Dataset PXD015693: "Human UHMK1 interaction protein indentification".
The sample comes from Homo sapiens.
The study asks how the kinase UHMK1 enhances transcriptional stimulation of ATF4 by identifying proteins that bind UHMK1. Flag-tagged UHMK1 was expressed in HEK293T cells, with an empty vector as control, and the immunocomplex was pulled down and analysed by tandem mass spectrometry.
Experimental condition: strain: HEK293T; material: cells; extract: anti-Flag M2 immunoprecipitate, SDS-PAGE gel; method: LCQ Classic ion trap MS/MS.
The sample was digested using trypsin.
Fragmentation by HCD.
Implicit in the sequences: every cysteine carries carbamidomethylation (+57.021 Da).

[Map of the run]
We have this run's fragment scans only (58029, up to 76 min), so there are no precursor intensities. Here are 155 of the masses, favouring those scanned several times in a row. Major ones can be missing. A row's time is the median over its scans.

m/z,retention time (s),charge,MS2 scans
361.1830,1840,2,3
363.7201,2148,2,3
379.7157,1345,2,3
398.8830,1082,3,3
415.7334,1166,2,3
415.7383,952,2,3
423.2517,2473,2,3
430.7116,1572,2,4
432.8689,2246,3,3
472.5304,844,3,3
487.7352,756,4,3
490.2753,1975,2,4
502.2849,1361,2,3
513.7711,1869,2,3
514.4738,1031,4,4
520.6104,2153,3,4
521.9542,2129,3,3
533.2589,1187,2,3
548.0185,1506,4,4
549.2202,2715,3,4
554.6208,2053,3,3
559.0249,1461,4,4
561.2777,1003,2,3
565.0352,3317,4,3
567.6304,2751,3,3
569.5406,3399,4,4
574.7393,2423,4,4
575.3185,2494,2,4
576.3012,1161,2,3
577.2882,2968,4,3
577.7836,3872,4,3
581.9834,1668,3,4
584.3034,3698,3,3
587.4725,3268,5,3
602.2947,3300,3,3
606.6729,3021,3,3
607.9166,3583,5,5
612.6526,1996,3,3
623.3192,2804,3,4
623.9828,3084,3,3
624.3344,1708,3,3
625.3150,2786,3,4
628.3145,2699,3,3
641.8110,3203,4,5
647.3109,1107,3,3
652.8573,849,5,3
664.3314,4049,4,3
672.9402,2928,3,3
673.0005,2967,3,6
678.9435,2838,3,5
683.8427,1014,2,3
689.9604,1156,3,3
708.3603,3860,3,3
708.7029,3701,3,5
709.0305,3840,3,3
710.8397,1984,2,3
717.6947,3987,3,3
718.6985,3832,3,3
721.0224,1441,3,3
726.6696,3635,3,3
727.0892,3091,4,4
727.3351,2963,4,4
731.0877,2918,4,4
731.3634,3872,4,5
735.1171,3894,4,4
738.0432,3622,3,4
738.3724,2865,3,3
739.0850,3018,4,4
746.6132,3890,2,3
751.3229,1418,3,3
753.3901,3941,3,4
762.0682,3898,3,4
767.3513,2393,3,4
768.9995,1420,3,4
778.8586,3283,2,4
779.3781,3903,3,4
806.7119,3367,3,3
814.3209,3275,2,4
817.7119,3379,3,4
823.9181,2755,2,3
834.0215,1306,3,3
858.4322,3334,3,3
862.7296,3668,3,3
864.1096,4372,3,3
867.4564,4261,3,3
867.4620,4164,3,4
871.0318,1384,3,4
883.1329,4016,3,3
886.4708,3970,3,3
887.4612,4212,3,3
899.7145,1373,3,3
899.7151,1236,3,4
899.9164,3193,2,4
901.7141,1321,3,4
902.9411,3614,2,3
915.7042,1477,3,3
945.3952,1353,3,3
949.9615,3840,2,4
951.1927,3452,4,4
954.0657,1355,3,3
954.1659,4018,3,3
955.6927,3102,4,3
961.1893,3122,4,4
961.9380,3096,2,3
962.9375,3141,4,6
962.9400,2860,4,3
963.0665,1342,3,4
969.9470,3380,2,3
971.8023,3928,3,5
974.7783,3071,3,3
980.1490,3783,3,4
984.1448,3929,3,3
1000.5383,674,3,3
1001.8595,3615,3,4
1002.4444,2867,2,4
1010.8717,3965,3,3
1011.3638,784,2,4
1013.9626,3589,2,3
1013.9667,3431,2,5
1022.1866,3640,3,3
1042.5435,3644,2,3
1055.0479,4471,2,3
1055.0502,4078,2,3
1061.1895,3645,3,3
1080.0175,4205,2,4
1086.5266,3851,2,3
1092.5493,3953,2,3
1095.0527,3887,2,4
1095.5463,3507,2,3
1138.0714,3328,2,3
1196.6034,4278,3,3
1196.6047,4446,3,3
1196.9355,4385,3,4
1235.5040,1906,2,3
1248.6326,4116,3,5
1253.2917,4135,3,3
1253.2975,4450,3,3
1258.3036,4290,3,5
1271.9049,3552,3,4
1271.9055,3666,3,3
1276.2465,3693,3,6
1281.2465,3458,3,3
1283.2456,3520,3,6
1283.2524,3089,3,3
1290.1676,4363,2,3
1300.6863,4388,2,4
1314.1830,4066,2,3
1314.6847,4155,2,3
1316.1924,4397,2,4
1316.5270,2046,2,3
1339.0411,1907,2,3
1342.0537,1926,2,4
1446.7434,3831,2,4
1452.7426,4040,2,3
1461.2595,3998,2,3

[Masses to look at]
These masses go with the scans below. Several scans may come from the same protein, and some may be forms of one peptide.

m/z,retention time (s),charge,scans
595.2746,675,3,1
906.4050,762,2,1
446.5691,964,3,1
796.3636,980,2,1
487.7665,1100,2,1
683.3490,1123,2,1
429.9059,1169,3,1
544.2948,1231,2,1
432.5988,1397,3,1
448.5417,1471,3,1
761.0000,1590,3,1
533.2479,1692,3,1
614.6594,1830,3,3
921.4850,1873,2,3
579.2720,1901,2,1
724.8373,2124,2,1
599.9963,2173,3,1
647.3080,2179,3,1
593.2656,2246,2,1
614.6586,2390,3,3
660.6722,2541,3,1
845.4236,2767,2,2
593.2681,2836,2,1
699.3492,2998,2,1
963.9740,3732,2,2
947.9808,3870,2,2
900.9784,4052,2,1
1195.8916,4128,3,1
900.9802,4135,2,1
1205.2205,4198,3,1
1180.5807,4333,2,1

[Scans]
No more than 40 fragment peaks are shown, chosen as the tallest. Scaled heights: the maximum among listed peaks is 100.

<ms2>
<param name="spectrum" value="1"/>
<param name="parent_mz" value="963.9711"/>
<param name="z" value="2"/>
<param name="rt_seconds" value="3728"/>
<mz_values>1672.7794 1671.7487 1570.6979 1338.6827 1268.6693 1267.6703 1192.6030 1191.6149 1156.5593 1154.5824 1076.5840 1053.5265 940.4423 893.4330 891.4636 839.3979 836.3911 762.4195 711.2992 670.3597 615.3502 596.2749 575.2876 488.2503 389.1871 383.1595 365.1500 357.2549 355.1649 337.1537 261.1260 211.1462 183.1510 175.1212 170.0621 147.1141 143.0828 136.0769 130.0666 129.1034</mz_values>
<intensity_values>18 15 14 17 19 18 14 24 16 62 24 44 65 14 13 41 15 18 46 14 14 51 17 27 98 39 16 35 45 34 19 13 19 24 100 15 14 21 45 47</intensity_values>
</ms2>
Peaks accounted for:
m/z 147.11: y1 +K
m/z 357.25: y3 +PI
m/z 615.35: y6 +SGN
m/z 762.42: y7 +F
m/z 891.46: y8 +E
m/z 1076.58: y10 +GK
m/z 1191.61: y11 +D
m/z 1338.68: y12 +F
m/z 836.39: y14²⁺ +DW[+31.9898]
m/z 143.08: b2 +AA
m/z 1570.70: b14
m/z 129.10: y1-H2O
Proposed peptide: AAIDW[+31.9898]FDGKEFSGNPIK (90%)

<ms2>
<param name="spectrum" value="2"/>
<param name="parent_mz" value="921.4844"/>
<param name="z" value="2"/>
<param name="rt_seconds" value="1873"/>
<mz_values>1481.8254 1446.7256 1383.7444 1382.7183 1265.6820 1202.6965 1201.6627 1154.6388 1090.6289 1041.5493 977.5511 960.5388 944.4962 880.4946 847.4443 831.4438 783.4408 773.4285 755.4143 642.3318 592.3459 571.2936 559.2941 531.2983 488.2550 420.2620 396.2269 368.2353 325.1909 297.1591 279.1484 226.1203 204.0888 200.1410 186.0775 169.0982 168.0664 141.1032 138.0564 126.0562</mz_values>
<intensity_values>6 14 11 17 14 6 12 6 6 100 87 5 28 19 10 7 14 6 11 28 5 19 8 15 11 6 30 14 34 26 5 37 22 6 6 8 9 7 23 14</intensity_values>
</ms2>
Peaks accounted for:
m/z 847.44: y7
m/z 944.50: y8 +P
m/z 1041.55: y9 +P
m/z 1154.64: y10 +I
m/z 642.33: y11²⁺ +T[+27.9949]
m/z 1446.73: y12 +Y
m/z 169.10: b2 +AP
m/z 297.16: b3 +Q
m/z 396.23: b4 +V
m/z 559.29: b5 +Y
m/z 200.14: y2-H2O
m/z 783.44: y7-CH4SO
m/z 880.49: y8-CH4SO
m/z 977.55: y9-CH4SO
m/z 1090.63: y10-CH4SO
m/z 1265.68: y11-H2O
m/z 279.15: b3-H2O
m/z 141.10: a2
m/z 368.24: a4
m/z 531.30: a5
m/z 325.19: int(PQV)
m/z 420.26: int(PPPK)
m/z 488.26: int(PQVY)
Proposed peptide: APQVYT[+27.9949]IPPPKEQM[+15.9949]AK (90%)

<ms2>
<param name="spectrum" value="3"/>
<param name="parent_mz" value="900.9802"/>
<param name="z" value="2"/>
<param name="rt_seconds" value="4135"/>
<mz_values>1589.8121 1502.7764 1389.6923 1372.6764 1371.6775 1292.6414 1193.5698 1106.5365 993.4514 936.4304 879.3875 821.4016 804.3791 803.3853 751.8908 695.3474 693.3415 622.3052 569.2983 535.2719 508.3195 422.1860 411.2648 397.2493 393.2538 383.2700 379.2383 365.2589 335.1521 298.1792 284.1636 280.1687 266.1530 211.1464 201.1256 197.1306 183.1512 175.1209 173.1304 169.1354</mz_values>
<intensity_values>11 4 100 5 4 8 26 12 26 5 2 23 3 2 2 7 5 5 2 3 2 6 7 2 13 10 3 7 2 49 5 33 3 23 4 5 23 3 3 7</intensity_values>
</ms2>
Peaks accounted for:
m/z 175.12: y1 +R
m/z 1502.78: y13
m/z 751.89: y13²⁺
m/z 1589.81: y14 +S
m/z 211.15: b2 +LP
m/z 298.18: b3 +S
m/z 397.25: b4 +V
m/z 280.17: b3-H2O
m/z 379.24: b4-H2O
m/z 183.15: a2
m/z 266.15: int(PSV-H2O)
m/z 284.16: int(PSV)
Proposed peptide: LPSVEENKNLVSPAM[+15.9949]R with an M+1 precursor (65%); alternatively PLLSPEERDIERSMK with an M+1 precursor (10%); alternatively none of these (25%)

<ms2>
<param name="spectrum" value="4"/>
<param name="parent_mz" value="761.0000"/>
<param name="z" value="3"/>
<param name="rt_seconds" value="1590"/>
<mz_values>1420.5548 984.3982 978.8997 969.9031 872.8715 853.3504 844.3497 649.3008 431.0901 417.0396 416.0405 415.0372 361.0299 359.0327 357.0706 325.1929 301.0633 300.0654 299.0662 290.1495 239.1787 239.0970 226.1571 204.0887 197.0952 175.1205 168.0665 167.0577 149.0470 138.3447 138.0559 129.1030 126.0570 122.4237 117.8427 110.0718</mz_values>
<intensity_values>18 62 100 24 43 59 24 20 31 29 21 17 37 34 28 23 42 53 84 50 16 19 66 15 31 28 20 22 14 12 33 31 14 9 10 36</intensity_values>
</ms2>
Peaks accounted for:
m/z 175.12: y1 +R
m/z 290.15: y2 +D
m/z 853.35: y8
m/z 984.40: y9 +M
m/z 844.35: y18²⁺
m/z 872.87: y19²⁺ +G
m/z 978.90: y21²⁺ +PD
m/z 197.10: b2 +[+27.9949]-AP
m/z 325.19: b3 +K
m/z 649.30: b15²⁺
m/z 969.90: y21-H2O²⁺
m/z 226.16: int(PK)
m/z 110.07: immonium H
Proposed peptide: [+27.9949]-APKPDGPGGGPGGSHMGGNYGDDR (35%); alternatively none of these (65%)

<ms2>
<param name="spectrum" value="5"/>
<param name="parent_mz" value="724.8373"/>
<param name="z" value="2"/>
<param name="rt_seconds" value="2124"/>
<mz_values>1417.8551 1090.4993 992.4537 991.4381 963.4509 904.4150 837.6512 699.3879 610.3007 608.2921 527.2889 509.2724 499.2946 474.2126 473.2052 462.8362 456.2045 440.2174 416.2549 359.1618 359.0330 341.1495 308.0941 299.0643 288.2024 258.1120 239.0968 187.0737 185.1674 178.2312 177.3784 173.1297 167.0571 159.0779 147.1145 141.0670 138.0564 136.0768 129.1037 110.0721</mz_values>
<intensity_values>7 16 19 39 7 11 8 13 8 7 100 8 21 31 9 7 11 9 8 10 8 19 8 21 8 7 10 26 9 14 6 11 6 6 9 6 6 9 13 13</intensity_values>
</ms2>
Peaks accounted for:
m/z 147.11: y1 +K
m/z 527.29: y5
m/z 904.42: y8 +FDD
m/z 187.07: b2 +GE
m/z 258.11: b3 +A
m/z 359.16: b4 +T
m/z 129.10: y1-H2O
m/z 509.27: y5-H2O
m/z 341.15: b4-H2O
m/z 440.22: b5-H2O
m/z 159.08: a2
Proposed peptide: GEATVSFDDPPS[+27.9949]AK (85%); alternatively none of these (15%)

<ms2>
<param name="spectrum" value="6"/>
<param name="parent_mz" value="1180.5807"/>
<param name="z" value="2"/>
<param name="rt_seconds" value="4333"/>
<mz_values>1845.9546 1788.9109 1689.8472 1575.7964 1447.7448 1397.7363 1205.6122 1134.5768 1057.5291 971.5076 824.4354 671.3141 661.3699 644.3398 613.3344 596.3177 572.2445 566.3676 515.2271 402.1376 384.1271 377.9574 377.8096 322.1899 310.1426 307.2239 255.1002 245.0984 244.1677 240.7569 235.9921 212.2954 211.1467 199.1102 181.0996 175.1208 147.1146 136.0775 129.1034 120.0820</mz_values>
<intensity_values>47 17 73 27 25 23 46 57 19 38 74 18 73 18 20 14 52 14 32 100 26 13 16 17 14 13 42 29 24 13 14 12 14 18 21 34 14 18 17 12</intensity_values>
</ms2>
Peaks accounted for:
m/z 175.12: y1 +R
m/z 322.19: y2 +F
m/z 661.37: y5 +PEL
m/z 824.44: y6 +Y
m/z 971.51: y7 +F
m/z 1134.58: y8 +Y
m/z 1205.61: y9 +A
m/z 1447.74: y11 +EL
m/z 1575.80: y12 +Q
m/z 1689.85: y13 +N
m/z 1788.91: y14 +V
m/z 1845.95: y15 +G
m/z 255.10: b2 +[+27.9949]-EP
m/z 402.14: b3 +M[+15.9949]
m/z 515.23: b4 +I
m/z 572.24: b5 +G
m/z 671.31: b6 +V
m/z 644.34: y5-NH3
m/z 384.13: b3-H2O
m/z 245.10: int(PM[+15.9949])
m/z 120.08: immonium F
m/z 136.08: immonium Y
Proposed peptide: [+27.9949]-EPM[+15.9949]IGVNQELAYFYPELFR (90%)

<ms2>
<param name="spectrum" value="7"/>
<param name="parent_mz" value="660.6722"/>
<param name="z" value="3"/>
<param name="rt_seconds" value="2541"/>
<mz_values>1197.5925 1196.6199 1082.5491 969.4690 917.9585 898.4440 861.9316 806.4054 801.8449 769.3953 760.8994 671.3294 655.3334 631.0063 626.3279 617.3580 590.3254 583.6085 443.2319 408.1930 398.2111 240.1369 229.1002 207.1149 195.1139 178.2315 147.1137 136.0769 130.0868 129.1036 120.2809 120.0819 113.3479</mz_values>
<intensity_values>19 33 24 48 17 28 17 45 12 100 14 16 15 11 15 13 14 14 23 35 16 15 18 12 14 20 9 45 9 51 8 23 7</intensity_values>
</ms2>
Peaks accounted for:
m/z 147.11: y1 +K
m/z 590.33: y5
m/z 806.41: y7 +TD
m/z 969.47: y8 +Y
m/z 1082.55: y9 +L
m/z 1196.62: y10 +N
m/z 655.33: y11²⁺ +I
m/z 769.40: y13²⁺ +PM
m/z 861.93: y15²⁺ +GQ
m/z 443.23: b4
m/z 671.33: b6 +PM
m/z 898.44: b8 +IN
m/z 130.09: y1-NH3
m/z 240.14: b2-H2O
m/z 129.10: a1
m/z 229.10: int(PM)
m/z 136.08: immonium Y
Proposed peptide: [+27.9949]-KTGQPMINLYTDRETGK (45%); alternatively KT[+27.9949]GQPMINLYTDRETGK (40%); alternatively none of these (15%)

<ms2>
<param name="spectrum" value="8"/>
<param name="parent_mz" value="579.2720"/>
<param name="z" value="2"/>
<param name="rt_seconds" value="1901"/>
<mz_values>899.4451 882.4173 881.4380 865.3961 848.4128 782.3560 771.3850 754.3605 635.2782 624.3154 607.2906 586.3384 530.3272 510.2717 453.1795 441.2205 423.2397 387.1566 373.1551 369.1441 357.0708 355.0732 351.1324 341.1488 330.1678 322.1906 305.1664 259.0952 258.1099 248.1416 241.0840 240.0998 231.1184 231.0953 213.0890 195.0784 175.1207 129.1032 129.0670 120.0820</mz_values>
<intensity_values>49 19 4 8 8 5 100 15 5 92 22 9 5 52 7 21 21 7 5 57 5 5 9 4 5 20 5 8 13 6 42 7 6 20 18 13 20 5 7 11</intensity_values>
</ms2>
Peaks accounted for:
m/z 175.12: y1 +R
m/z 322.19: y2 +F
m/z 423.24: y3 +T
m/z 510.27: y4 +S
m/z 624.32: y5 +N
m/z 771.39: y6 +F
m/z 899.45: y7 +Q
m/z 259.10: b2 +EE
m/z 387.16: b3 +Q
m/z 305.17: y2-NH3
m/z 607.29: y5-NH3
m/z 754.36: y6-NH3
m/z 881.44: y7-H2O
m/z 882.42: y7-NH3
m/z 441.22: y7-H2O²⁺
m/z 241.08: b2-H2O
m/z 369.14: b3-H2O
m/z 240.10: int(EQ-H2O)
m/z 258.11: int(EQ)
m/z 120.08: immonium F
Proposed peptide: EEQFNSTFR (99%)

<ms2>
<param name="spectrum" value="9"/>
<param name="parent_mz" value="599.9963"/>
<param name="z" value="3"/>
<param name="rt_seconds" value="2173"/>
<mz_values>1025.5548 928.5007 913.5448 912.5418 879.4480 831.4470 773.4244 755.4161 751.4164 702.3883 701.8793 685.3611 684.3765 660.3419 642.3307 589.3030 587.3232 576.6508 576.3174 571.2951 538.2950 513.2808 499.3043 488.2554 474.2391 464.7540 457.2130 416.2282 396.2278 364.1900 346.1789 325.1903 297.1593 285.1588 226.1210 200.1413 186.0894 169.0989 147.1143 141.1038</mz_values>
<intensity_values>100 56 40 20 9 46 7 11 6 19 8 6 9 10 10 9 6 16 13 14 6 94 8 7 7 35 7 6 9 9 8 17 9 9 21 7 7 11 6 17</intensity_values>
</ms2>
Compared with scan 2, this peptide measures about 43.99 Da lighter. Shared peaks include that scan's b2, b3 and b4.
Peaks accounted for:
m/z 147.11: y1 +K
m/z 831.45: y7
m/z 416.23: y7²⁺
m/z 928.50: y8 +P
m/z 464.75: y8²⁺
m/z 1025.55: y9 +P
m/z 513.28: y9²⁺
m/z 701.88: y12²⁺ +YTI
m/z 751.42: y13²⁺ +V
m/z 576.32: y15³⁺ +PQ
m/z 169.10: b2 +AP
m/z 297.16: b3 +Q
m/z 396.23: b4 +V
m/z 660.34: b6 +YT
m/z 773.42: b7 +I
m/z 200.14: y2-H2O
m/z 642.33: b6-H2O
m/z 755.42: b7-H2O
m/z 141.10: a2
m/z 226.12: int(PQ)
m/z 325.19: int(PQV)
m/z 346.18: int(VYT-H2O)
m/z 364.19: int(VYT)
m/z 488.26: int(PQVY)
m/z 589.30: int(PQVYT)
m/z 702.39: int(PQVYTI)
m/z 576.65: y15³⁺ 13C
Proposed peptide: APQVYTIPPPKEQMAK (99%)

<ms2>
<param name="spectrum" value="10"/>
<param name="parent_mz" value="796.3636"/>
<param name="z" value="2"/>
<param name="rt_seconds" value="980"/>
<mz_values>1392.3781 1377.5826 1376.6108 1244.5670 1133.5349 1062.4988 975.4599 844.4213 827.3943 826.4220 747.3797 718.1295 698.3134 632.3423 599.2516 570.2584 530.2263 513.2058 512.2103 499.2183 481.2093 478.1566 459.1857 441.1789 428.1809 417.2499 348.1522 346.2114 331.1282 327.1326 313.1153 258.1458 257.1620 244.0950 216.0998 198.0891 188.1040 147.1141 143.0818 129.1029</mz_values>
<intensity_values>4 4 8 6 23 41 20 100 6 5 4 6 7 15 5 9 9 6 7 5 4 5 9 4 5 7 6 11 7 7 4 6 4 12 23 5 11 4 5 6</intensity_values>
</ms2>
Peaks accounted for:
m/z 147.11: y1 +K
m/z 346.21: y3 +AQ
m/z 417.25: y4 +A
m/z 632.34: y6 +NT
m/z 844.42: y8 +PD
m/z 975.46: y9 +M
m/z 1062.50: y10 +S
m/z 1133.53: y11 +A
m/z 1376.61: y13 +DQ
m/z 216.10: b2 +NT
m/z 331.13: b3 +D
m/z 459.19: b4 +Q
m/z 530.23: b5 +A
m/z 129.10: y1-H2O
m/z 257.16: y2-H2O
m/z 258.15: y2-NH3
m/z 826.42: y8-H2O
m/z 827.39: y8-NH3
m/z 1244.57: y12-NH3
m/z 198.09: b2-H2O
m/z 313.12: b3-H2O
m/z 441.18: b4-H2O
m/z 512.21: b5-H2O
m/z 599.25: b6-H2O
m/z 188.10: a2
m/z 143.08: int(AA)
m/z 244.10: int(DQ)
m/z 327.13: int(PDN)
m/z 428.18: int(PDNT)
m/z 499.22: int(PDNTA)
m/z 570.26: int(PDNTAA)
Proposed peptide: NTDQASMPDNTAAQK (99%)

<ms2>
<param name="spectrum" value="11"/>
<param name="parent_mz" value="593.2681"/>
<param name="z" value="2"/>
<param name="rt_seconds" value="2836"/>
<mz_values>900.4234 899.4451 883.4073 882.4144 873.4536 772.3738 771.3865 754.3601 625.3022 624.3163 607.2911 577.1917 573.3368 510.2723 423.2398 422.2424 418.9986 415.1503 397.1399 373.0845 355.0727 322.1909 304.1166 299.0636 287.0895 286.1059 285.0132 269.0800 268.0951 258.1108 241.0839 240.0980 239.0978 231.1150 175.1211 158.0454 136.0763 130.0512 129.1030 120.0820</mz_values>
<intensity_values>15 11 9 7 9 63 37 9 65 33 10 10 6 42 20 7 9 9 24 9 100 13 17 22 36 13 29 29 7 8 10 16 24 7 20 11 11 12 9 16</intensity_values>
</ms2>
Compared with scan 8, this peptide measures about 27.99 Da heavier. The peaks in common include scan 8's y1, y2, y3, y4, y5, y6 and y7. Shifted by that mass: scan 8's b2 to 287.09, b3 to 415.15.
Peaks accounted for:
m/z 175.12: y1 +R
m/z 322.19: y2 +F
m/z 423.24: y3 +T
m/z 510.27: y4 +S
m/z 624.32: y5 +N
m/z 771.39: y6 +F
m/z 899.45: y7 +Q
m/z 158.05: b1 +[+27.9949]-E
m/z 287.09: b2 +E
m/z 415.15: b3 +Q
m/z 607.29: y5-NH3
m/z 754.36: y6-NH3
m/z 882.41: y7-NH3
m/z 269.08: b2-H2O
m/z 397.14: b3-H2O
m/z 130.05: a1
m/z 240.10: int(EQ-H2O)
m/z 258.11: int(EQ)
m/z 120.08: immonium F
Proposed peptide: [+27.9949]-EEQFNSTFR (85%); alternatively none of these (15%)

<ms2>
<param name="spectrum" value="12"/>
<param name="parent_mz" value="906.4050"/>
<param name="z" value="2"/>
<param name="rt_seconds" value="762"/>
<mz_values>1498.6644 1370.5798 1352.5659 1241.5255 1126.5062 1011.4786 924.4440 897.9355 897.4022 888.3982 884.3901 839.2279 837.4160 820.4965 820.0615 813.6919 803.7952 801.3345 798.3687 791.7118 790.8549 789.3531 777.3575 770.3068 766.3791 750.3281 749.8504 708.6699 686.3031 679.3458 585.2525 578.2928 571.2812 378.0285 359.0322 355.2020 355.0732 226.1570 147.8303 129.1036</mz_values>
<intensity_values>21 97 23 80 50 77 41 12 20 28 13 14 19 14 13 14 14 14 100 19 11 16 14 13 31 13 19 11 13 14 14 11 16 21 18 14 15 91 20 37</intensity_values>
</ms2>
Peaks accounted for:
m/z 578.29: y5
m/z 679.35: y6 +T
m/z 766.38: y7 +S
m/z 837.42: y8 +A
m/z 924.44: y9 +S
m/z 1011.48: y10 +S
m/z 1126.51: y11 +D
m/z 1241.53: y12 +D
m/z 1370.58: y13 +E
m/z 1498.66: y14 +K
m/z 749.85: y14²⁺
m/z 798.37: y15²⁺ +P
m/z 571.28: b5
m/z 686.30: b6 +D
m/z 801.33: b7 +D
m/z 1352.57: y13-H2O
m/z 789.35: y15-H2O²⁺
m/z 897.40: precursor-H2O²⁺
m/z 226.16: int(PK)
m/z 355.20: int(PKE)
m/z 585.25: int(PKEDD)
Proposed peptide: [+27.9949]-STPKEDDSSASTSQSTR (65%); alternatively S[+27.9949]TPKEDDSSASTSQSTR (15%); alternatively ST[+27.9949]PKEDDSSASTSQSTR (5%)

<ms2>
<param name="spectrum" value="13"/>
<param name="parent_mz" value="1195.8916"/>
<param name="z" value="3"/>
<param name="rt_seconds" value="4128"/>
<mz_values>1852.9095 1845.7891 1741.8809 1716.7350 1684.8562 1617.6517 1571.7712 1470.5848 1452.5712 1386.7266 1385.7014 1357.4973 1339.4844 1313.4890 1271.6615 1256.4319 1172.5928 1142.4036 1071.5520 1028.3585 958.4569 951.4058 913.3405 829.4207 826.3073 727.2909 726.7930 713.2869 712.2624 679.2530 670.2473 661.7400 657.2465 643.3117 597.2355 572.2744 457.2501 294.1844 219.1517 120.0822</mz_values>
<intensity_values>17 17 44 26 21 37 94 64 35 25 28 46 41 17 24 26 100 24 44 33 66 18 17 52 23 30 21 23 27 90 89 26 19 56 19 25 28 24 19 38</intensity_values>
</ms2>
Peaks accounted for:
m/z 294.18: y2 +FK
m/z 457.25: y3 +Y
m/z 572.27: y4 +D
m/z 643.31: y5 +A
m/z 829.42: y7 +SV
m/z 958.46: y8 +E
m/z 1071.55: y9 +I
m/z 1172.59: y10 +T
m/z 1271.66: y11 +V
m/z 1385.70: y12 +N
m/z 1571.77: y14 +GE
m/z 1684.86: y15 +L
m/z 1741.88: y16 +G
m/z 597.24: b5
m/z 712.26: b6 +D
m/z 826.31: b7 +N
m/z 913.34: b8 +S
m/z 1028.36: b9 +D
m/z 1142.40: b10 +N
m/z 1256.43: b11 +N
m/z 1357.50: b12 +T
m/z 679.25: b12²⁺
m/z 1470.58: b13 +I
m/z 1617.65: b14 +F
m/z 1716.74: b15 +V
m/z 951.41: b17²⁺ +QG
m/z 1852.91: y17-NH3
m/z 1339.48: b12-H2O
m/z 670.25: b12-H2O²⁺
m/z 1452.57: b13-H2O
m/z 726.79: b13-H2O²⁺
m/z 727.29: b13-NH3²⁺
m/z 120.08: immonium F
Proposed peptide: HDSEQDNSDNNTIFVQGLGENVTIESVADYFK (99%)

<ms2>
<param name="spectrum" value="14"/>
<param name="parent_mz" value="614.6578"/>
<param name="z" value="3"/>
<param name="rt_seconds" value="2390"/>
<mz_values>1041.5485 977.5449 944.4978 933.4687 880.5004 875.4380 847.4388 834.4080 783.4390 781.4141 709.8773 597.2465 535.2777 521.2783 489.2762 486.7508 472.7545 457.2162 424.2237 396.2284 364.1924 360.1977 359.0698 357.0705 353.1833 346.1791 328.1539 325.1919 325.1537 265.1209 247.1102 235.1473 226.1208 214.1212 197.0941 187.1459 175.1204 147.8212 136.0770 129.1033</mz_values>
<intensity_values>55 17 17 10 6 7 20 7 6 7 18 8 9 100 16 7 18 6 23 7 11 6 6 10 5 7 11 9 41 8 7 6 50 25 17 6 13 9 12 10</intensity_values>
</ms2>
Peaks accounted for:
m/z 847.44: y7
m/z 944.50: y8 +P
m/z 472.75: y8²⁺
m/z 1041.55: y9 +P
m/z 521.28: y9²⁺
m/z 709.88: y12²⁺ +YTI
m/z 197.09: b2 +[+27.9949]-AP
m/z 325.15: b3 +Q
m/z 424.22: b4 +V
m/z 129.10: y1-H2O
m/z 783.44: y7-CH4SO
m/z 880.50: y8-CH4SO
m/z 977.54: y9-CH4SO
m/z 489.28: y9-CH4SO²⁺
m/z 396.23: a4
m/z 226.12: int(PQ)
m/z 247.11: int(YT-H2O)
m/z 265.12: int(YT)
m/z 325.19: int(PQV)
m/z 346.18: int(VYT-H2O)
m/z 364.19: int(VYT)
m/z 136.08: immonium Y
Proposed peptide: [+27.9949]-APQVYTIPPPKEQM[+15.9949]AK (40%); alternatively none of these (60%)

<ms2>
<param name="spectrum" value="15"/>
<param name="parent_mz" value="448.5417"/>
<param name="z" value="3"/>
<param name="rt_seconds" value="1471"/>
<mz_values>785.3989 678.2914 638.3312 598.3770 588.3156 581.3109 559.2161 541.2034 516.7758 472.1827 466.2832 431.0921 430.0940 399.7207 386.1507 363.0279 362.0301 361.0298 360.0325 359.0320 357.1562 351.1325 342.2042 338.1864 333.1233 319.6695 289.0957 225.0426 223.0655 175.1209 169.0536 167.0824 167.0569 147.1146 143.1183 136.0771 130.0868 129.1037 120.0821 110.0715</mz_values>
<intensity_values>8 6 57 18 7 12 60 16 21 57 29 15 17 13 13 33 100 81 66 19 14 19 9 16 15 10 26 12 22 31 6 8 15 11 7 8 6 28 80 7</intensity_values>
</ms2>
Peaks accounted for:
m/z 175.12: y1 +R
m/z 338.19: y2 +Y
m/z 466.28: y3 +K
m/z 581.31: y4 +D
m/z 638.33: y5 +G
m/z 319.67: y5²⁺
m/z 785.40: y6 +F
m/z 357.16: b3 +[+27.9949]-RGD
m/z 472.18: b4 +D
m/z 559.22: b5 +S
m/z 541.20: b5-H2O
m/z 120.08: immonium F
m/z 136.08: immonium Y
Proposed peptide: [+27.9949]-RGDDSFGDKYR (85%); alternatively none of these (15%)

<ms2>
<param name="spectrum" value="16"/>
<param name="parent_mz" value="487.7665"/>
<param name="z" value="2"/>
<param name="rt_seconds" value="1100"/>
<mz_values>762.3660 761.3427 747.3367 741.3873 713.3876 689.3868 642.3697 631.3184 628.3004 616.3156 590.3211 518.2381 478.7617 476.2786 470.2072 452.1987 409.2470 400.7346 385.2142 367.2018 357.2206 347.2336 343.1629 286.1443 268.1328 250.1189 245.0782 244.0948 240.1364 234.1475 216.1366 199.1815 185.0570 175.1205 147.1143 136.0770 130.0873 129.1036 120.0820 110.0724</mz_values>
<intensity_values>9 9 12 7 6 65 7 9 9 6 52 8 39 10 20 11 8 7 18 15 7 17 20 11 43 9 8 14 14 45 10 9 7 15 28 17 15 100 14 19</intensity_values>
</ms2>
Peaks accounted for:
m/z 147.11: y1 +K
m/z 234.15: y2 +S
m/z 347.23: y3 +L
m/z 476.28: y4 +E
m/z 590.32: y5 +N
m/z 689.39: y6 +V
m/z 409.25: y7²⁺ +K
m/z 286.14: b2 +[+27.9949]-EK
m/z 385.21: b3 +V
m/z 628.30: b5 +NE
m/z 741.39: b6 +L
m/z 129.10: y1-H2O
m/z 130.09: y1-NH3
m/z 216.14: y2-H2O
m/z 400.73: y7-NH3²⁺
m/z 268.13: b2-H2O
m/z 367.20: b3-H2O
m/z 357.22: a3
m/z 713.39: a6
m/z 478.76: precursor-H2O²⁺
m/z 244.09: int(NE)
m/z 343.16: int(VNE)
Proposed peptide: [+27.9949]-EKVNELSK (90%)

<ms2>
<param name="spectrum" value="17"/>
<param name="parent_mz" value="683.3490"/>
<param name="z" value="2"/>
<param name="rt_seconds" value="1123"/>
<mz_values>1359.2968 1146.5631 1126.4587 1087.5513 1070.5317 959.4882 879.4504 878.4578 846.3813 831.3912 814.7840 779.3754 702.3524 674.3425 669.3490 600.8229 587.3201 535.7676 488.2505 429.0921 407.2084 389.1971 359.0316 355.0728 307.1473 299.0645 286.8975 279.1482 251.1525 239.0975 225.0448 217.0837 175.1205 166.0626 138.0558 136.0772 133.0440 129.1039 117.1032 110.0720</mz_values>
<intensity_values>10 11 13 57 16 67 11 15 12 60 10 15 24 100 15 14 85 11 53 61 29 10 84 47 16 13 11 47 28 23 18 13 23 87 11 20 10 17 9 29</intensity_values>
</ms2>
Peaks accounted for:
m/z 175.12: y1 +R
m/z 488.25: y4 +PSE
m/z 587.32: y5 +V
m/z 702.35: y6 +D
m/z 831.39: y7 +E
m/z 959.49: y8 +K
m/z 1087.55: y9 +Q
m/z 600.82: y10²⁺ +I
m/z 166.06: b1 +[+27.9949]-H
m/z 279.15: b2 +I
m/z 407.21: b3 +Q
m/z 779.38: b6 +KED
m/z 535.77: y9-NH3²⁺
m/z 389.20: b3-H2O
m/z 251.15: a2
m/z 674.34: precursor-H2O²⁺
m/z 217.08: int(SE)
m/z 110.07: immonium H
Proposed peptide: [+27.9949]-HIQKEDVPSER (85%); alternatively none of these (15%)

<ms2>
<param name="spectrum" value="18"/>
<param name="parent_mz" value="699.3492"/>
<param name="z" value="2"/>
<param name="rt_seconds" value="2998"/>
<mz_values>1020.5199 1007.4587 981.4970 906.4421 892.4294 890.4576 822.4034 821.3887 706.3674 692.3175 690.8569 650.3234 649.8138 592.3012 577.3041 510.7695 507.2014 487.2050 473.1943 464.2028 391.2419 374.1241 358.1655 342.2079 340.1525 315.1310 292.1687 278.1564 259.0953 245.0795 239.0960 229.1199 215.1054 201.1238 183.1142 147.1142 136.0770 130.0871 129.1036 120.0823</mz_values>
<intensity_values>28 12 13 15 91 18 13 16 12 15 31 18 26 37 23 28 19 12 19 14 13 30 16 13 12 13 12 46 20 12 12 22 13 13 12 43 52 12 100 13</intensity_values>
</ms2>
Peaks accounted for:
m/z 147.11: y1 +K
m/z 278.16: y2 +M
m/z 391.24: y3 +L
m/z 706.37: y5 +EW
m/z 821.39: y6 +D
m/z 892.43: y7 +A
m/z 1020.52: y8 +K
m/z 510.77: y8²⁺
m/z 592.30: y9²⁺ +Y
m/z 649.81: y10²⁺ +D
m/z 215.11: b2 +VD
m/z 577.30: b5 +YKA
m/z 1007.46: b8 +DEW
m/z 129.10: y1-H2O
m/z 130.09: y1-NH3
m/z 245.08: int(DE)
m/z 292.17: int(YK)
m/z 136.08: immonium Y
Proposed peptide: VDYKADEWLMK (99%)

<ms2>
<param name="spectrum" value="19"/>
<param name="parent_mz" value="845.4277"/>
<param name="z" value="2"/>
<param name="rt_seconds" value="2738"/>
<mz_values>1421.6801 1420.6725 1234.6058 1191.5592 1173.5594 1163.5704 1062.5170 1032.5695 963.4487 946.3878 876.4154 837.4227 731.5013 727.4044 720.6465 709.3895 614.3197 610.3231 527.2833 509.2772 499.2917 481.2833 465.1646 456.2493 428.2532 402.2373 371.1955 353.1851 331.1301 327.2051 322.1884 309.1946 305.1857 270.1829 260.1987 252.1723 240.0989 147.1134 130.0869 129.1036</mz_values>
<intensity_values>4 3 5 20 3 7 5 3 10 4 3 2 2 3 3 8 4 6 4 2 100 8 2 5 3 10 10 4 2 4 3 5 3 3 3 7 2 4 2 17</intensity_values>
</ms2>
Peaks accounted for:
m/z 147.11: y1 +K
m/z 305.19: y3 +SA
m/z 402.24: y4 +P
m/z 499.29: y5 +P
m/z 614.32: y6 +D
m/z 876.42: y8 +FD
m/z 963.45: y9 +S
m/z 1062.52: y10 +V
m/z 1163.57: y11 +T
m/z 1234.61: y12 +A
m/z 1420.67: y14 +GE
m/z 270.18: b2 +[+27.9949]-LK
m/z 327.21: b3 +G
m/z 456.25: b4 +E
m/z 527.28: b5 +A
m/z 727.40: b7 +TV
m/z 1191.56: b11
m/z 129.10: y1-H2O
m/z 130.09: y1-NH3
m/z 481.28: y5-H2O
m/z 252.17: b2-H2O
m/z 309.19: b3-H2O
m/z 509.28: b5-H2O
m/z 610.32: b6-H2O
m/z 709.39: b7-H2O
m/z 1173.56: b11-H2O
m/z 428.25: a4
m/z 353.19: int(PPSA)
m/z 465.16: int(SFDD)
m/z 1421.68: y14 13C
Proposed peptide: [+27.9949]-LKGEATVSFDDPPSAK (90%)

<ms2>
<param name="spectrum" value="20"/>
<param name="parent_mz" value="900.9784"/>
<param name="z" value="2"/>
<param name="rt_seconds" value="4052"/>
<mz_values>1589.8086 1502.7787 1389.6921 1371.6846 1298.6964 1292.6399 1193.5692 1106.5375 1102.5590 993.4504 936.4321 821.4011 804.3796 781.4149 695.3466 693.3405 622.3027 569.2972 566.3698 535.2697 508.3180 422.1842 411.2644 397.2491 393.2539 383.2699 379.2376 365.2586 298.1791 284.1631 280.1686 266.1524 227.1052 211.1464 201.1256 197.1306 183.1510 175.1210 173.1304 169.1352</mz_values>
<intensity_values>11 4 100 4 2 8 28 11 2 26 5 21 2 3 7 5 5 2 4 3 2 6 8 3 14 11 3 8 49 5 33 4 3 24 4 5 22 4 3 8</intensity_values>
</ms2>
Peaks accounted for:
m/z 175.12: y1 +R
m/z 1502.78: y13
m/z 1589.81: y14 +S
m/z 211.15: b2 +LP
m/z 298.18: b3 +S
m/z 397.25: b4 +V
m/z 280.17: b3-H2O
m/z 379.24: b4-H2O
m/z 183.15: a2
m/z 266.15: int(PSV-H2O)
m/z 284.16: int(PSV)
Proposed peptide: LPSVEENKNLVSPAM[+15.9949]R with an M+1 precursor (60%); alternatively PLLSPEERDIERSMK with an M+1 precursor (10%); alternatively none of these (30%)

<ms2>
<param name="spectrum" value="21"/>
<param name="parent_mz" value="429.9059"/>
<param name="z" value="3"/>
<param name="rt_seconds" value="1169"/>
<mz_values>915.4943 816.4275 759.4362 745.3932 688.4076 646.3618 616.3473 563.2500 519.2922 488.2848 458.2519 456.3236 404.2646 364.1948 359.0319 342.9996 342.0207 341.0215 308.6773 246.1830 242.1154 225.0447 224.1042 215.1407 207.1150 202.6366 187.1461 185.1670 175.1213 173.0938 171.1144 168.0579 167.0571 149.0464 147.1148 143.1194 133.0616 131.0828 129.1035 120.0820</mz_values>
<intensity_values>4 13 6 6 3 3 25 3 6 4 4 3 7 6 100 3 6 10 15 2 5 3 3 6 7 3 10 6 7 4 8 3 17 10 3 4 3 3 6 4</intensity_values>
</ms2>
Peaks accounted for:
m/z 175.12: y1 +R
m/z 404.26: y3 +KT
m/z 202.64: y3²⁺
m/z 519.29: y4 +D
m/z 915.49: y7 +WPL
m/z 458.25: y7²⁺
Proposed peptide: KNEWPLDKTR with an M+1 precursor (25%); alternatively KNEWLPDKTR with an M+1 precursor (10%); alternatively none of these (65%)

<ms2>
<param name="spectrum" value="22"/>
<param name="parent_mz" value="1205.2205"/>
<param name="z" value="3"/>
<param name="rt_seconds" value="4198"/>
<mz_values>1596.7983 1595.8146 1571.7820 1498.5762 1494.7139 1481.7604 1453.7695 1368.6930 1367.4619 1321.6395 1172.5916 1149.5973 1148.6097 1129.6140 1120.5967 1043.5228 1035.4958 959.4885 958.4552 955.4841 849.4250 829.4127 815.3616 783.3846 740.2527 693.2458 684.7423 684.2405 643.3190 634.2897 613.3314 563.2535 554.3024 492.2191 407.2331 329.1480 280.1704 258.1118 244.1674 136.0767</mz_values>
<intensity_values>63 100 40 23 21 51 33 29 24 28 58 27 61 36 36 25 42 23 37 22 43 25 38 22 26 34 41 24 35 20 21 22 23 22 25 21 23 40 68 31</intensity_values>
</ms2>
Peaks accounted for:
m/z 643.32: y5
m/z 829.41: y7 +SV
m/z 958.46: y8 +E
m/z 1172.59: y10 +TI
m/z 1571.78: y14
m/z 740.25: b6
m/z 693.25: b12²⁺
m/z 1498.58: b13 +I
m/z 684.24: b12-H2O²⁺
m/z 684.74: b12-NH3²⁺
m/z 136.08: immonium Y
Proposed peptide: [+27.9949]-HDSEQDNSDNNTIFVQGLGENVTIESVADYFK (15%); alternatively HDS[+27.9949]EQDNSDNNTIFVQGLGENVTIESVADYFK (15%); alternatively none of these (70%)

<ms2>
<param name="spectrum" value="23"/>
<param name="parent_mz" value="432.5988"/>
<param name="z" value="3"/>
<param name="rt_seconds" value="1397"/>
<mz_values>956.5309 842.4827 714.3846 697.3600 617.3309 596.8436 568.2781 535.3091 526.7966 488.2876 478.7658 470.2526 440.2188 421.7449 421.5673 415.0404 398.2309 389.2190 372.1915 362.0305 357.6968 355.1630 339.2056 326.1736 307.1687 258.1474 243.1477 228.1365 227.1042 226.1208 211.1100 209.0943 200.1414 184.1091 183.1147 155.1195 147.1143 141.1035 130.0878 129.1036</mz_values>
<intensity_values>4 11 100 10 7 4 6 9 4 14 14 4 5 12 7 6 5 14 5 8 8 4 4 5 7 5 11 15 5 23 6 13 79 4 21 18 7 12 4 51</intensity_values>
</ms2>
Peaks accounted for:
m/z 147.11: y1 +K
m/z 714.38: b6
m/z 842.48: b7 +K
m/z 421.74: b7²⁺
m/z 129.10: y1-H2O
m/z 130.09: y1-NH3
Proposed peptide: ICLDVLKLPPK (25%); alternatively none of these (75%)

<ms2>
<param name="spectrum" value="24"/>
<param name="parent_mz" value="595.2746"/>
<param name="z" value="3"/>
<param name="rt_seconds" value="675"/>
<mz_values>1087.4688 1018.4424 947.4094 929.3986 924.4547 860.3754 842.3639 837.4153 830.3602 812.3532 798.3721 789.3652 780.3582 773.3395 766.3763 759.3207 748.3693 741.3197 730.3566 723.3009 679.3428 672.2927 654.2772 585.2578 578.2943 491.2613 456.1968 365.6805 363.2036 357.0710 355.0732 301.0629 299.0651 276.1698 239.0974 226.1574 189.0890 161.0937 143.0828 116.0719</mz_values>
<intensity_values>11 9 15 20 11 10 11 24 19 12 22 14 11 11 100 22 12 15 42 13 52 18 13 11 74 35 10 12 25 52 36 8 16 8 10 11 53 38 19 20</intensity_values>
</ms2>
Peaks accounted for:
m/z 276.17: y2 +TR
m/z 363.20: y3 +S
m/z 491.26: y4 +Q
m/z 578.29: y5 +S
m/z 679.34: y6 +T
m/z 766.38: y7 +S
m/z 837.42: y8 +A
m/z 924.45: y9 +S
m/z 798.37: y15²⁺
m/z 189.09: b2 +ST
m/z 773.34: b7
m/z 860.38: b8 +S
m/z 947.41: b9 +S
m/z 1018.44: b10 +A
m/z 748.37: y7-H2O
m/z 741.32: y14-NH3²⁺
m/z 789.37: y15-H2O²⁺
m/z 842.36: b8-H2O
m/z 929.40: b9-H2O
m/z 1087.47: b11-H2O
m/z 161.09: a2
m/z 226.16: int(PK)
m/z 585.26: int(PKEDD)
m/z 672.29: int(PKEDDS)
Proposed peptide: STPKEDDSSASTSQSTR (99%)

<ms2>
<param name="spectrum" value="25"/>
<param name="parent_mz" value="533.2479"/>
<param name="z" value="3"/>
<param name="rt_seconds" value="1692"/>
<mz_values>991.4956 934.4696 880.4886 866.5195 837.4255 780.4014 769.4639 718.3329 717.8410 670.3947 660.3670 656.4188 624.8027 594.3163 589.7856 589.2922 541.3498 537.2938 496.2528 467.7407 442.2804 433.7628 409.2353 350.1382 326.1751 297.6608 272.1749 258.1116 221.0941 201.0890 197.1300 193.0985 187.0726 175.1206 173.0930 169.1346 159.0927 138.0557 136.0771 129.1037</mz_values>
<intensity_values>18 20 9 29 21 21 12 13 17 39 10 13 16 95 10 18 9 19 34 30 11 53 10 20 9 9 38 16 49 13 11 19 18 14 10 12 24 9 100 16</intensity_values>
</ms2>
Peaks accounted for:
m/z 175.12: y1 +R
m/z 272.17: y2 +P
m/z 409.24: y3 +H
m/z 537.29: y5 +GA
m/z 594.32: y6 +G
m/z 297.66: y6²⁺
m/z 780.40: y7 +W
m/z 837.43: y8 +G
m/z 934.47: y9 +P
m/z 467.74: y9²⁺
m/z 991.50: y10 +G
m/z 496.25: y10²⁺
m/z 624.80: y13²⁺ +AGE
m/z 717.84: y15²⁺ +GE
m/z 221.09: b2 +YG
m/z 350.14: b3 +E
m/z 193.10: a2
m/z 173.09: int(EA-CO)
m/z 187.07: int(GE)
m/z 201.09: int(EA)
m/z 258.11: int(GEA)
m/z 136.08: immonium Y
m/z 159.09: immonium W
Proposed peptide: YGEAGEGPGWGGAHPR (99%)

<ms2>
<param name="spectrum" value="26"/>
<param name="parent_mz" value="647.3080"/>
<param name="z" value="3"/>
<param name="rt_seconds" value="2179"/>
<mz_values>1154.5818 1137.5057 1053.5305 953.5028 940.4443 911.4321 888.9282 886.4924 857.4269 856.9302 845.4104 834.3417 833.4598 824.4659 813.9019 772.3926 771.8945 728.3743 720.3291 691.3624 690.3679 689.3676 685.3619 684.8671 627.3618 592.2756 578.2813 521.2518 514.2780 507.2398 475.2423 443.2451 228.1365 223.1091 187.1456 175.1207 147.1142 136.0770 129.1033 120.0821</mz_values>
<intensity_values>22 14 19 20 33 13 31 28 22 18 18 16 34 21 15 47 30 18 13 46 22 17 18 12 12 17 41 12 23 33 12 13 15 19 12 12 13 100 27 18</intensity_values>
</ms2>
Peaks accounted for:
m/z 175.12: y1 +R
m/z 940.44: y7
m/z 1053.53: y8 +L
m/z 1154.58: y9 +T
m/z 684.87: y11²⁺ +TL
m/z 728.37: y12²⁺ +S
m/z 771.89: y13²⁺ +S
m/z 845.41: y14²⁺ +M[+15.9949]
m/z 888.93: y15²⁺ +S
m/z 856.93: y15-CH4SO²⁺
m/z 223.11: a2
m/z 136.08: immonium Y
m/z 772.39: y13²⁺ 13C
m/z 857.43: y15-CH4SO²⁺ 13C
Proposed peptide: YSM[+15.9949]SSTLTLTKDEYER (99%)

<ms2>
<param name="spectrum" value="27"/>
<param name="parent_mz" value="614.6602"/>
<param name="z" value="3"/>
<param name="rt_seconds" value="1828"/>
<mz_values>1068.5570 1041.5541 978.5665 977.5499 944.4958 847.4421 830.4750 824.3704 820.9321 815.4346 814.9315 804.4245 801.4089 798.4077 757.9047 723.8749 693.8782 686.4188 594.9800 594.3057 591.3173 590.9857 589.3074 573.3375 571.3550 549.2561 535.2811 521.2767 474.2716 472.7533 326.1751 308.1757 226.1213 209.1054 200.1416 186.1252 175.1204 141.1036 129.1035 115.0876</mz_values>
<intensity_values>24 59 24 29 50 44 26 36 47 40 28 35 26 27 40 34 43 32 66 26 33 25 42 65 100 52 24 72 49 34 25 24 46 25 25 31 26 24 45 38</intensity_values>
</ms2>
Peaks accounted for:
m/z 847.44: y7
m/z 944.50: y8 +P
m/z 472.75: y8²⁺
m/z 1041.55: y9 +P
m/z 521.28: y9²⁺
m/z 723.87: y12²⁺ +YT[+27.9949]I
m/z 801.41: b7
m/z 129.10: y1-H2O
m/z 200.14: y2-H2O
m/z 977.55: y9-CH4SO
m/z 141.10: a2
Proposed peptide: APQVYT[+27.9949]IPPPKEQM[+15.9949]AK (25%); alternatively [+27.9949]-APQVYTIPPPKEQM[+15.9949]AK (15%); alternatively none of these (60%)

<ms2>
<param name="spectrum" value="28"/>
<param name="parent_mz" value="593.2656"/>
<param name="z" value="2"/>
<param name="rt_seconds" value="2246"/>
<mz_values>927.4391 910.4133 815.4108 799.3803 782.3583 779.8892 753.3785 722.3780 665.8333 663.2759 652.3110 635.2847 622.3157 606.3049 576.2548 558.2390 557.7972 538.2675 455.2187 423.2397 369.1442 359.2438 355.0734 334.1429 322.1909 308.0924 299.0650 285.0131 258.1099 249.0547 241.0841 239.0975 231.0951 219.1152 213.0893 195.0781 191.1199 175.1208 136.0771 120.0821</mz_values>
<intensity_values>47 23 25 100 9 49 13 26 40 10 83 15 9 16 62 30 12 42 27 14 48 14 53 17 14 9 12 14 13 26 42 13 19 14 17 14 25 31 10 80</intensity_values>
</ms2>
The same precursor as scan 11, but 10 min earlier. A modification may sit on another residue here, which would move the fragments between the two sites. The peaks in common include that scan's y1, y2 and y3.
Peaks accounted for:
m/z 175.12: y1 +R
m/z 322.19: y2 +F
m/z 423.24: y3 +T
m/z 538.27: y4 +S[+27.9949]
m/z 652.31: y5 +N
m/z 799.38: y6 +F
m/z 927.44: y7 +Q
m/z 635.28: y5-NH3
m/z 782.36: y6-NH3
m/z 910.41: y7-NH3
m/z 455.22: y7-H2O²⁺
m/z 241.08: b2-H2O
m/z 369.14: b3-H2O
m/z 258.11: int(EQ)
m/z 120.08: immonium F
Proposed peptide: EEQFNS[+27.9949]TFR (85%); alternatively none of these (15%)

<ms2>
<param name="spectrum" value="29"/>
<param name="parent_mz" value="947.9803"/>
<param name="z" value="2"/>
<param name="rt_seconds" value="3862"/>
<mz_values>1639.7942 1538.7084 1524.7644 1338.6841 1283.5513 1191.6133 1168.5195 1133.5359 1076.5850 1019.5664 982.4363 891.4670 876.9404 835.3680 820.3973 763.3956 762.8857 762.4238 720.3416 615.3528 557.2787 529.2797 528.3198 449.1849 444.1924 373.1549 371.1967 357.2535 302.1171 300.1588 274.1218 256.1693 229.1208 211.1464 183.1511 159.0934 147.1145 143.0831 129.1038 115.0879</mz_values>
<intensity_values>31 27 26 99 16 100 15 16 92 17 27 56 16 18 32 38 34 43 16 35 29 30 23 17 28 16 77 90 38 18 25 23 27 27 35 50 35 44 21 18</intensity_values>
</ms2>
Relative to scan 1, the neutral mass is about 31.98 Da lighter. Recurring here: that scan's y1, y3, y6, y7, y8, y10, y11 and y12. Moved by the same mass, divided by the ion's charge: scan 1's b14 to 1538.71, y14²⁺ to 820.40.
Peaks accounted for:
m/z 147.11: y1 +K
m/z 357.25: y3 +PI
m/z 528.32: y5 +GN
m/z 615.35: y6 +S
m/z 762.42: y7 +F
m/z 891.47: y8 +E
m/z 1019.57: y9 +K
m/z 1076.59: y10 +G
m/z 1191.61: y11 +D
m/z 1338.68: y12 +F
m/z 1524.76: y13 +W
m/z 762.89: y13²⁺
m/z 1639.79: y14 +D
m/z 820.40: y14²⁺
m/z 876.94: y15²⁺ +I
m/z 143.08: b2 +AA
m/z 256.17: b3 +I
m/z 371.20: b4 +D
m/z 557.28: b5 +W
m/z 1133.54: b10
m/z 1538.71: b14
m/z 129.10: y1-H2O
m/z 115.09: a2
m/z 529.28: a5
m/z 183.15: int(PI-CO)
m/z 211.15: int(PI)
m/z 229.12: int(ID)
m/z 274.12: int(DW-CO)
m/z 300.16: int(AID)
m/z 302.12: int(DW)
m/z 449.18: int(DWF)
m/z 159.09: immonium W
Proposed peptide: AAIDWFDGKEFSGNPIK (99%)

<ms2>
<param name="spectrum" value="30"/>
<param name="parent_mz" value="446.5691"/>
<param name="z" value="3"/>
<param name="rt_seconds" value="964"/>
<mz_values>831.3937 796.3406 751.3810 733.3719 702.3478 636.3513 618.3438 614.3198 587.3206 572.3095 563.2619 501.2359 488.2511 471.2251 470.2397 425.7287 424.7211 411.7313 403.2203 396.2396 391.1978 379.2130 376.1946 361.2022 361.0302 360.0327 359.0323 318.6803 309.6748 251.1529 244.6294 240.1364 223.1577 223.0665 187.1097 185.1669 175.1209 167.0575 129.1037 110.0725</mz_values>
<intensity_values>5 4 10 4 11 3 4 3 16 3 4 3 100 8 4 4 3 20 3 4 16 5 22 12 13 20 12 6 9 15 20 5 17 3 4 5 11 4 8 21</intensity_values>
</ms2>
Against scan 17, the neutral mass is about 28.00 Da lighter. The peaks in common include scan 17's y1, y4, y5, y6 and y7. Shifted by that mass: that scan's b2 to 251.15, b3 to 379.21, b6 to 751.38.
Peaks accounted for:
m/z 175.12: y1 +R
m/z 391.20: y3 +SE
m/z 488.25: y4 +P
m/z 244.63: y4²⁺
m/z 587.32: y5 +V
m/z 702.35: y6 +D
m/z 831.39: y7 +E
m/z 251.15: b2 +HI
m/z 379.21: b3 +Q
m/z 636.35: b5 +KE
m/z 318.68: b5²⁺
m/z 751.38: b6 +D
m/z 376.19: b6²⁺
m/z 425.73: b7²⁺ +V
m/z 470.24: y4-H2O
m/z 471.23: y4-NH3
m/z 361.20: b3-H2O
m/z 618.34: b5-H2O
m/z 309.67: b5-H2O²⁺
m/z 733.37: b6-H2O
m/z 223.16: a2
m/z 501.24: int(QKED)
m/z 110.07: immonium H
Proposed peptide: HIQKEDVPSER (99%)

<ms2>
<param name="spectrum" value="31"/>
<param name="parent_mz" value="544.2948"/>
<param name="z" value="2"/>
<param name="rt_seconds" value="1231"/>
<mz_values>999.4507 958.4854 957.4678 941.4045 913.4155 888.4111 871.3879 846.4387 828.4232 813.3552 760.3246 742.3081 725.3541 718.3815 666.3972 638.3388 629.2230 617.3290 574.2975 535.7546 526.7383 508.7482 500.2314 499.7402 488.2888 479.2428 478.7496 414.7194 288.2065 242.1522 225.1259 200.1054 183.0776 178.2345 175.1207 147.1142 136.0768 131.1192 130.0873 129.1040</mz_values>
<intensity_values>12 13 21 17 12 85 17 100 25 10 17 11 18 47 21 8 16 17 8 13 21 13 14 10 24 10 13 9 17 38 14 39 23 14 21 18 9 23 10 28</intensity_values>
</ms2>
Peaks accounted for:
m/z 175.12: y1 +R
m/z 288.21: y2 +L
m/z 488.29: y4 +AE
m/z 617.33: y5 +E
m/z 718.38: y6 +T
m/z 846.44: y7 +Q
m/z 242.15: b2 +LQ
m/z 828.42: y7-H2O
m/z 414.72: y7-H2O²⁺
m/z 957.47: y8-NH3
m/z 478.75: y8-H2O²⁺
m/z 479.24: y8-NH3²⁺
m/z 225.13: b2-NH3
Proposed peptide: LQQTEAELR (95%)

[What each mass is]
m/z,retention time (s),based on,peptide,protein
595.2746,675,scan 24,STPKEDDSSASTSQSTR,EIF4B
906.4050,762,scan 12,[+27.9949]-STPKEDDSSASTSQSTR (site uncertain),EIF4B
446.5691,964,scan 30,HIQKEDVPSER,"CSN1S1 of Bos taurus, a contaminant"
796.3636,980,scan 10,NTDQASMPDNTAAQK,MYH9 (or a close relative)
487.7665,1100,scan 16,[+27.9949]-EKVNELSK,"CSN1S1 of Bos taurus, a contaminant"
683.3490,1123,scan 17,[+27.9949]-HIQKEDVPSER,"CSN1S1 of Bos taurus, a contaminant"
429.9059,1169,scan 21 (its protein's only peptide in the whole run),KNEWPLDKTR with an M+1 precursor (only a guess),"DNAH11, if the peptide is right (rests on one peptide)"
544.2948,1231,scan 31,LQQTEAELR,VARS1
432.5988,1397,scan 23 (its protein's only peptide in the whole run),ICLDVLKLPPK (only a guess),"UBE2T, if the peptide is right (rests on one peptide)"
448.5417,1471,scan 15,[+27.9949]-RGDDSFGDKYR,EIF4B
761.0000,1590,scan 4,[+27.9949]-APKPDGPGGGPGGSHMGGNYGDDR (only a guess),"FUS, if the peptide is right"
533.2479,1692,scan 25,YGEAGEGPGWGGAHPR,VARS1
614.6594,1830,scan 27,APQVYT[+27.9949]IPPPKEQM[+15.9949]AK (only a guess),-
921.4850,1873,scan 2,APQVYT[+27.9949]IPPPKEQM[+15.9949]AK,-
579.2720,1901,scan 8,EEQFNSTFR,-
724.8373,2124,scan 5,GEATVSFDDPPS[+27.9949]AK,FUS (or a close relative)
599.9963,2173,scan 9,APQVYTIPPPKEQMAK,-
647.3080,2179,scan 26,YSM[+15.9949]SSTLTLTKDEYER,-
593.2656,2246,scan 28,EEQFNS[+27.9949]TFR,-
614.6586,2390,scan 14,[+27.9949]-APQVYTIPPPKEQM[+15.9949]AK (only a guess),-
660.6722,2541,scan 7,[+27.9949]-KTGQPMINLYTDRETGK (site uncertain),FUS
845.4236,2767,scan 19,[+27.9949]-LKGEATVSFDDPPSAK,FUS
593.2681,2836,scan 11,[+27.9949]-EEQFNSTFR,-
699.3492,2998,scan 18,VDYKADEWLMK,MYH9 (or a close relative)
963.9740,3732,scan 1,AAIDW[+31.9898]FDGKEFSGNPIK,FUS
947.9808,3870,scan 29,AAIDWFDGKEFSGNPIK,FUS
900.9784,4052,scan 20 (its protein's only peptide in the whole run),LPSVEENKNLVSPAM[+15.9949]R with an M+1 precursor (uncertain),"NCOA6, if the peptide is right (rests on one peptide)"
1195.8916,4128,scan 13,HDSEQDNSDNNTIFVQGLGENVTIESVADYFK,FUS
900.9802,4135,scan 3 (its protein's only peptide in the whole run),LPSVEENKNLVSPAM[+15.9949]R with an M+1 precursor (uncertain),"NCOA6, if the peptide is right (rests on one peptide)"
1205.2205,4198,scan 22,[+27.9949]-HDSEQDNSDNNTIFVQGLGENVTIESVADYFK (only a guess),"FUS, if the peptide is right"
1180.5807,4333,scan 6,[+27.9949]-EPM[+15.9949]IGVNQELAYFYPELFR,"CSN1S1 of Bos taurus, a contaminant"

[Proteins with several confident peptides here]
- Scans 1, 5, 7, 13, 19 and 29: 5 peptides of RNA-binding protein FUS (FUS, P35637). These scans cover residues 275-306 and 316-365 of its 526 residues. 1 of the peptides could also come from a close relative. Scans 4 and 22 may belong here too.
- Scans 6, 16, 17 and 30: 3 peptides of Alpha-S1-casein (CSN1S1, P02662, Bos taurus), a common contaminant. These scans cover residues 50-57, 95-105 and 148-166 of its 214 residues.
- Scans 10 and 18: 2 peptides of Myosin-9 (MYH9, P35579). These scans cover residues 359-373 and 577-587 of its 1960 residues. Each could also come from a close relative.
- Scans 12, 15 and 24: 2 peptides of Eukaryotic translation initiation factor 4B (EIF4B, P23588). These scans cover residues 215-225 and 340-356 of its 611 residues.
- Scans 25 and 31: 2 peptides of Valine--tRNA ligase (VARS1, P26640). These scans cover residues 24-39 and 1243-1251 of its 1264 residues.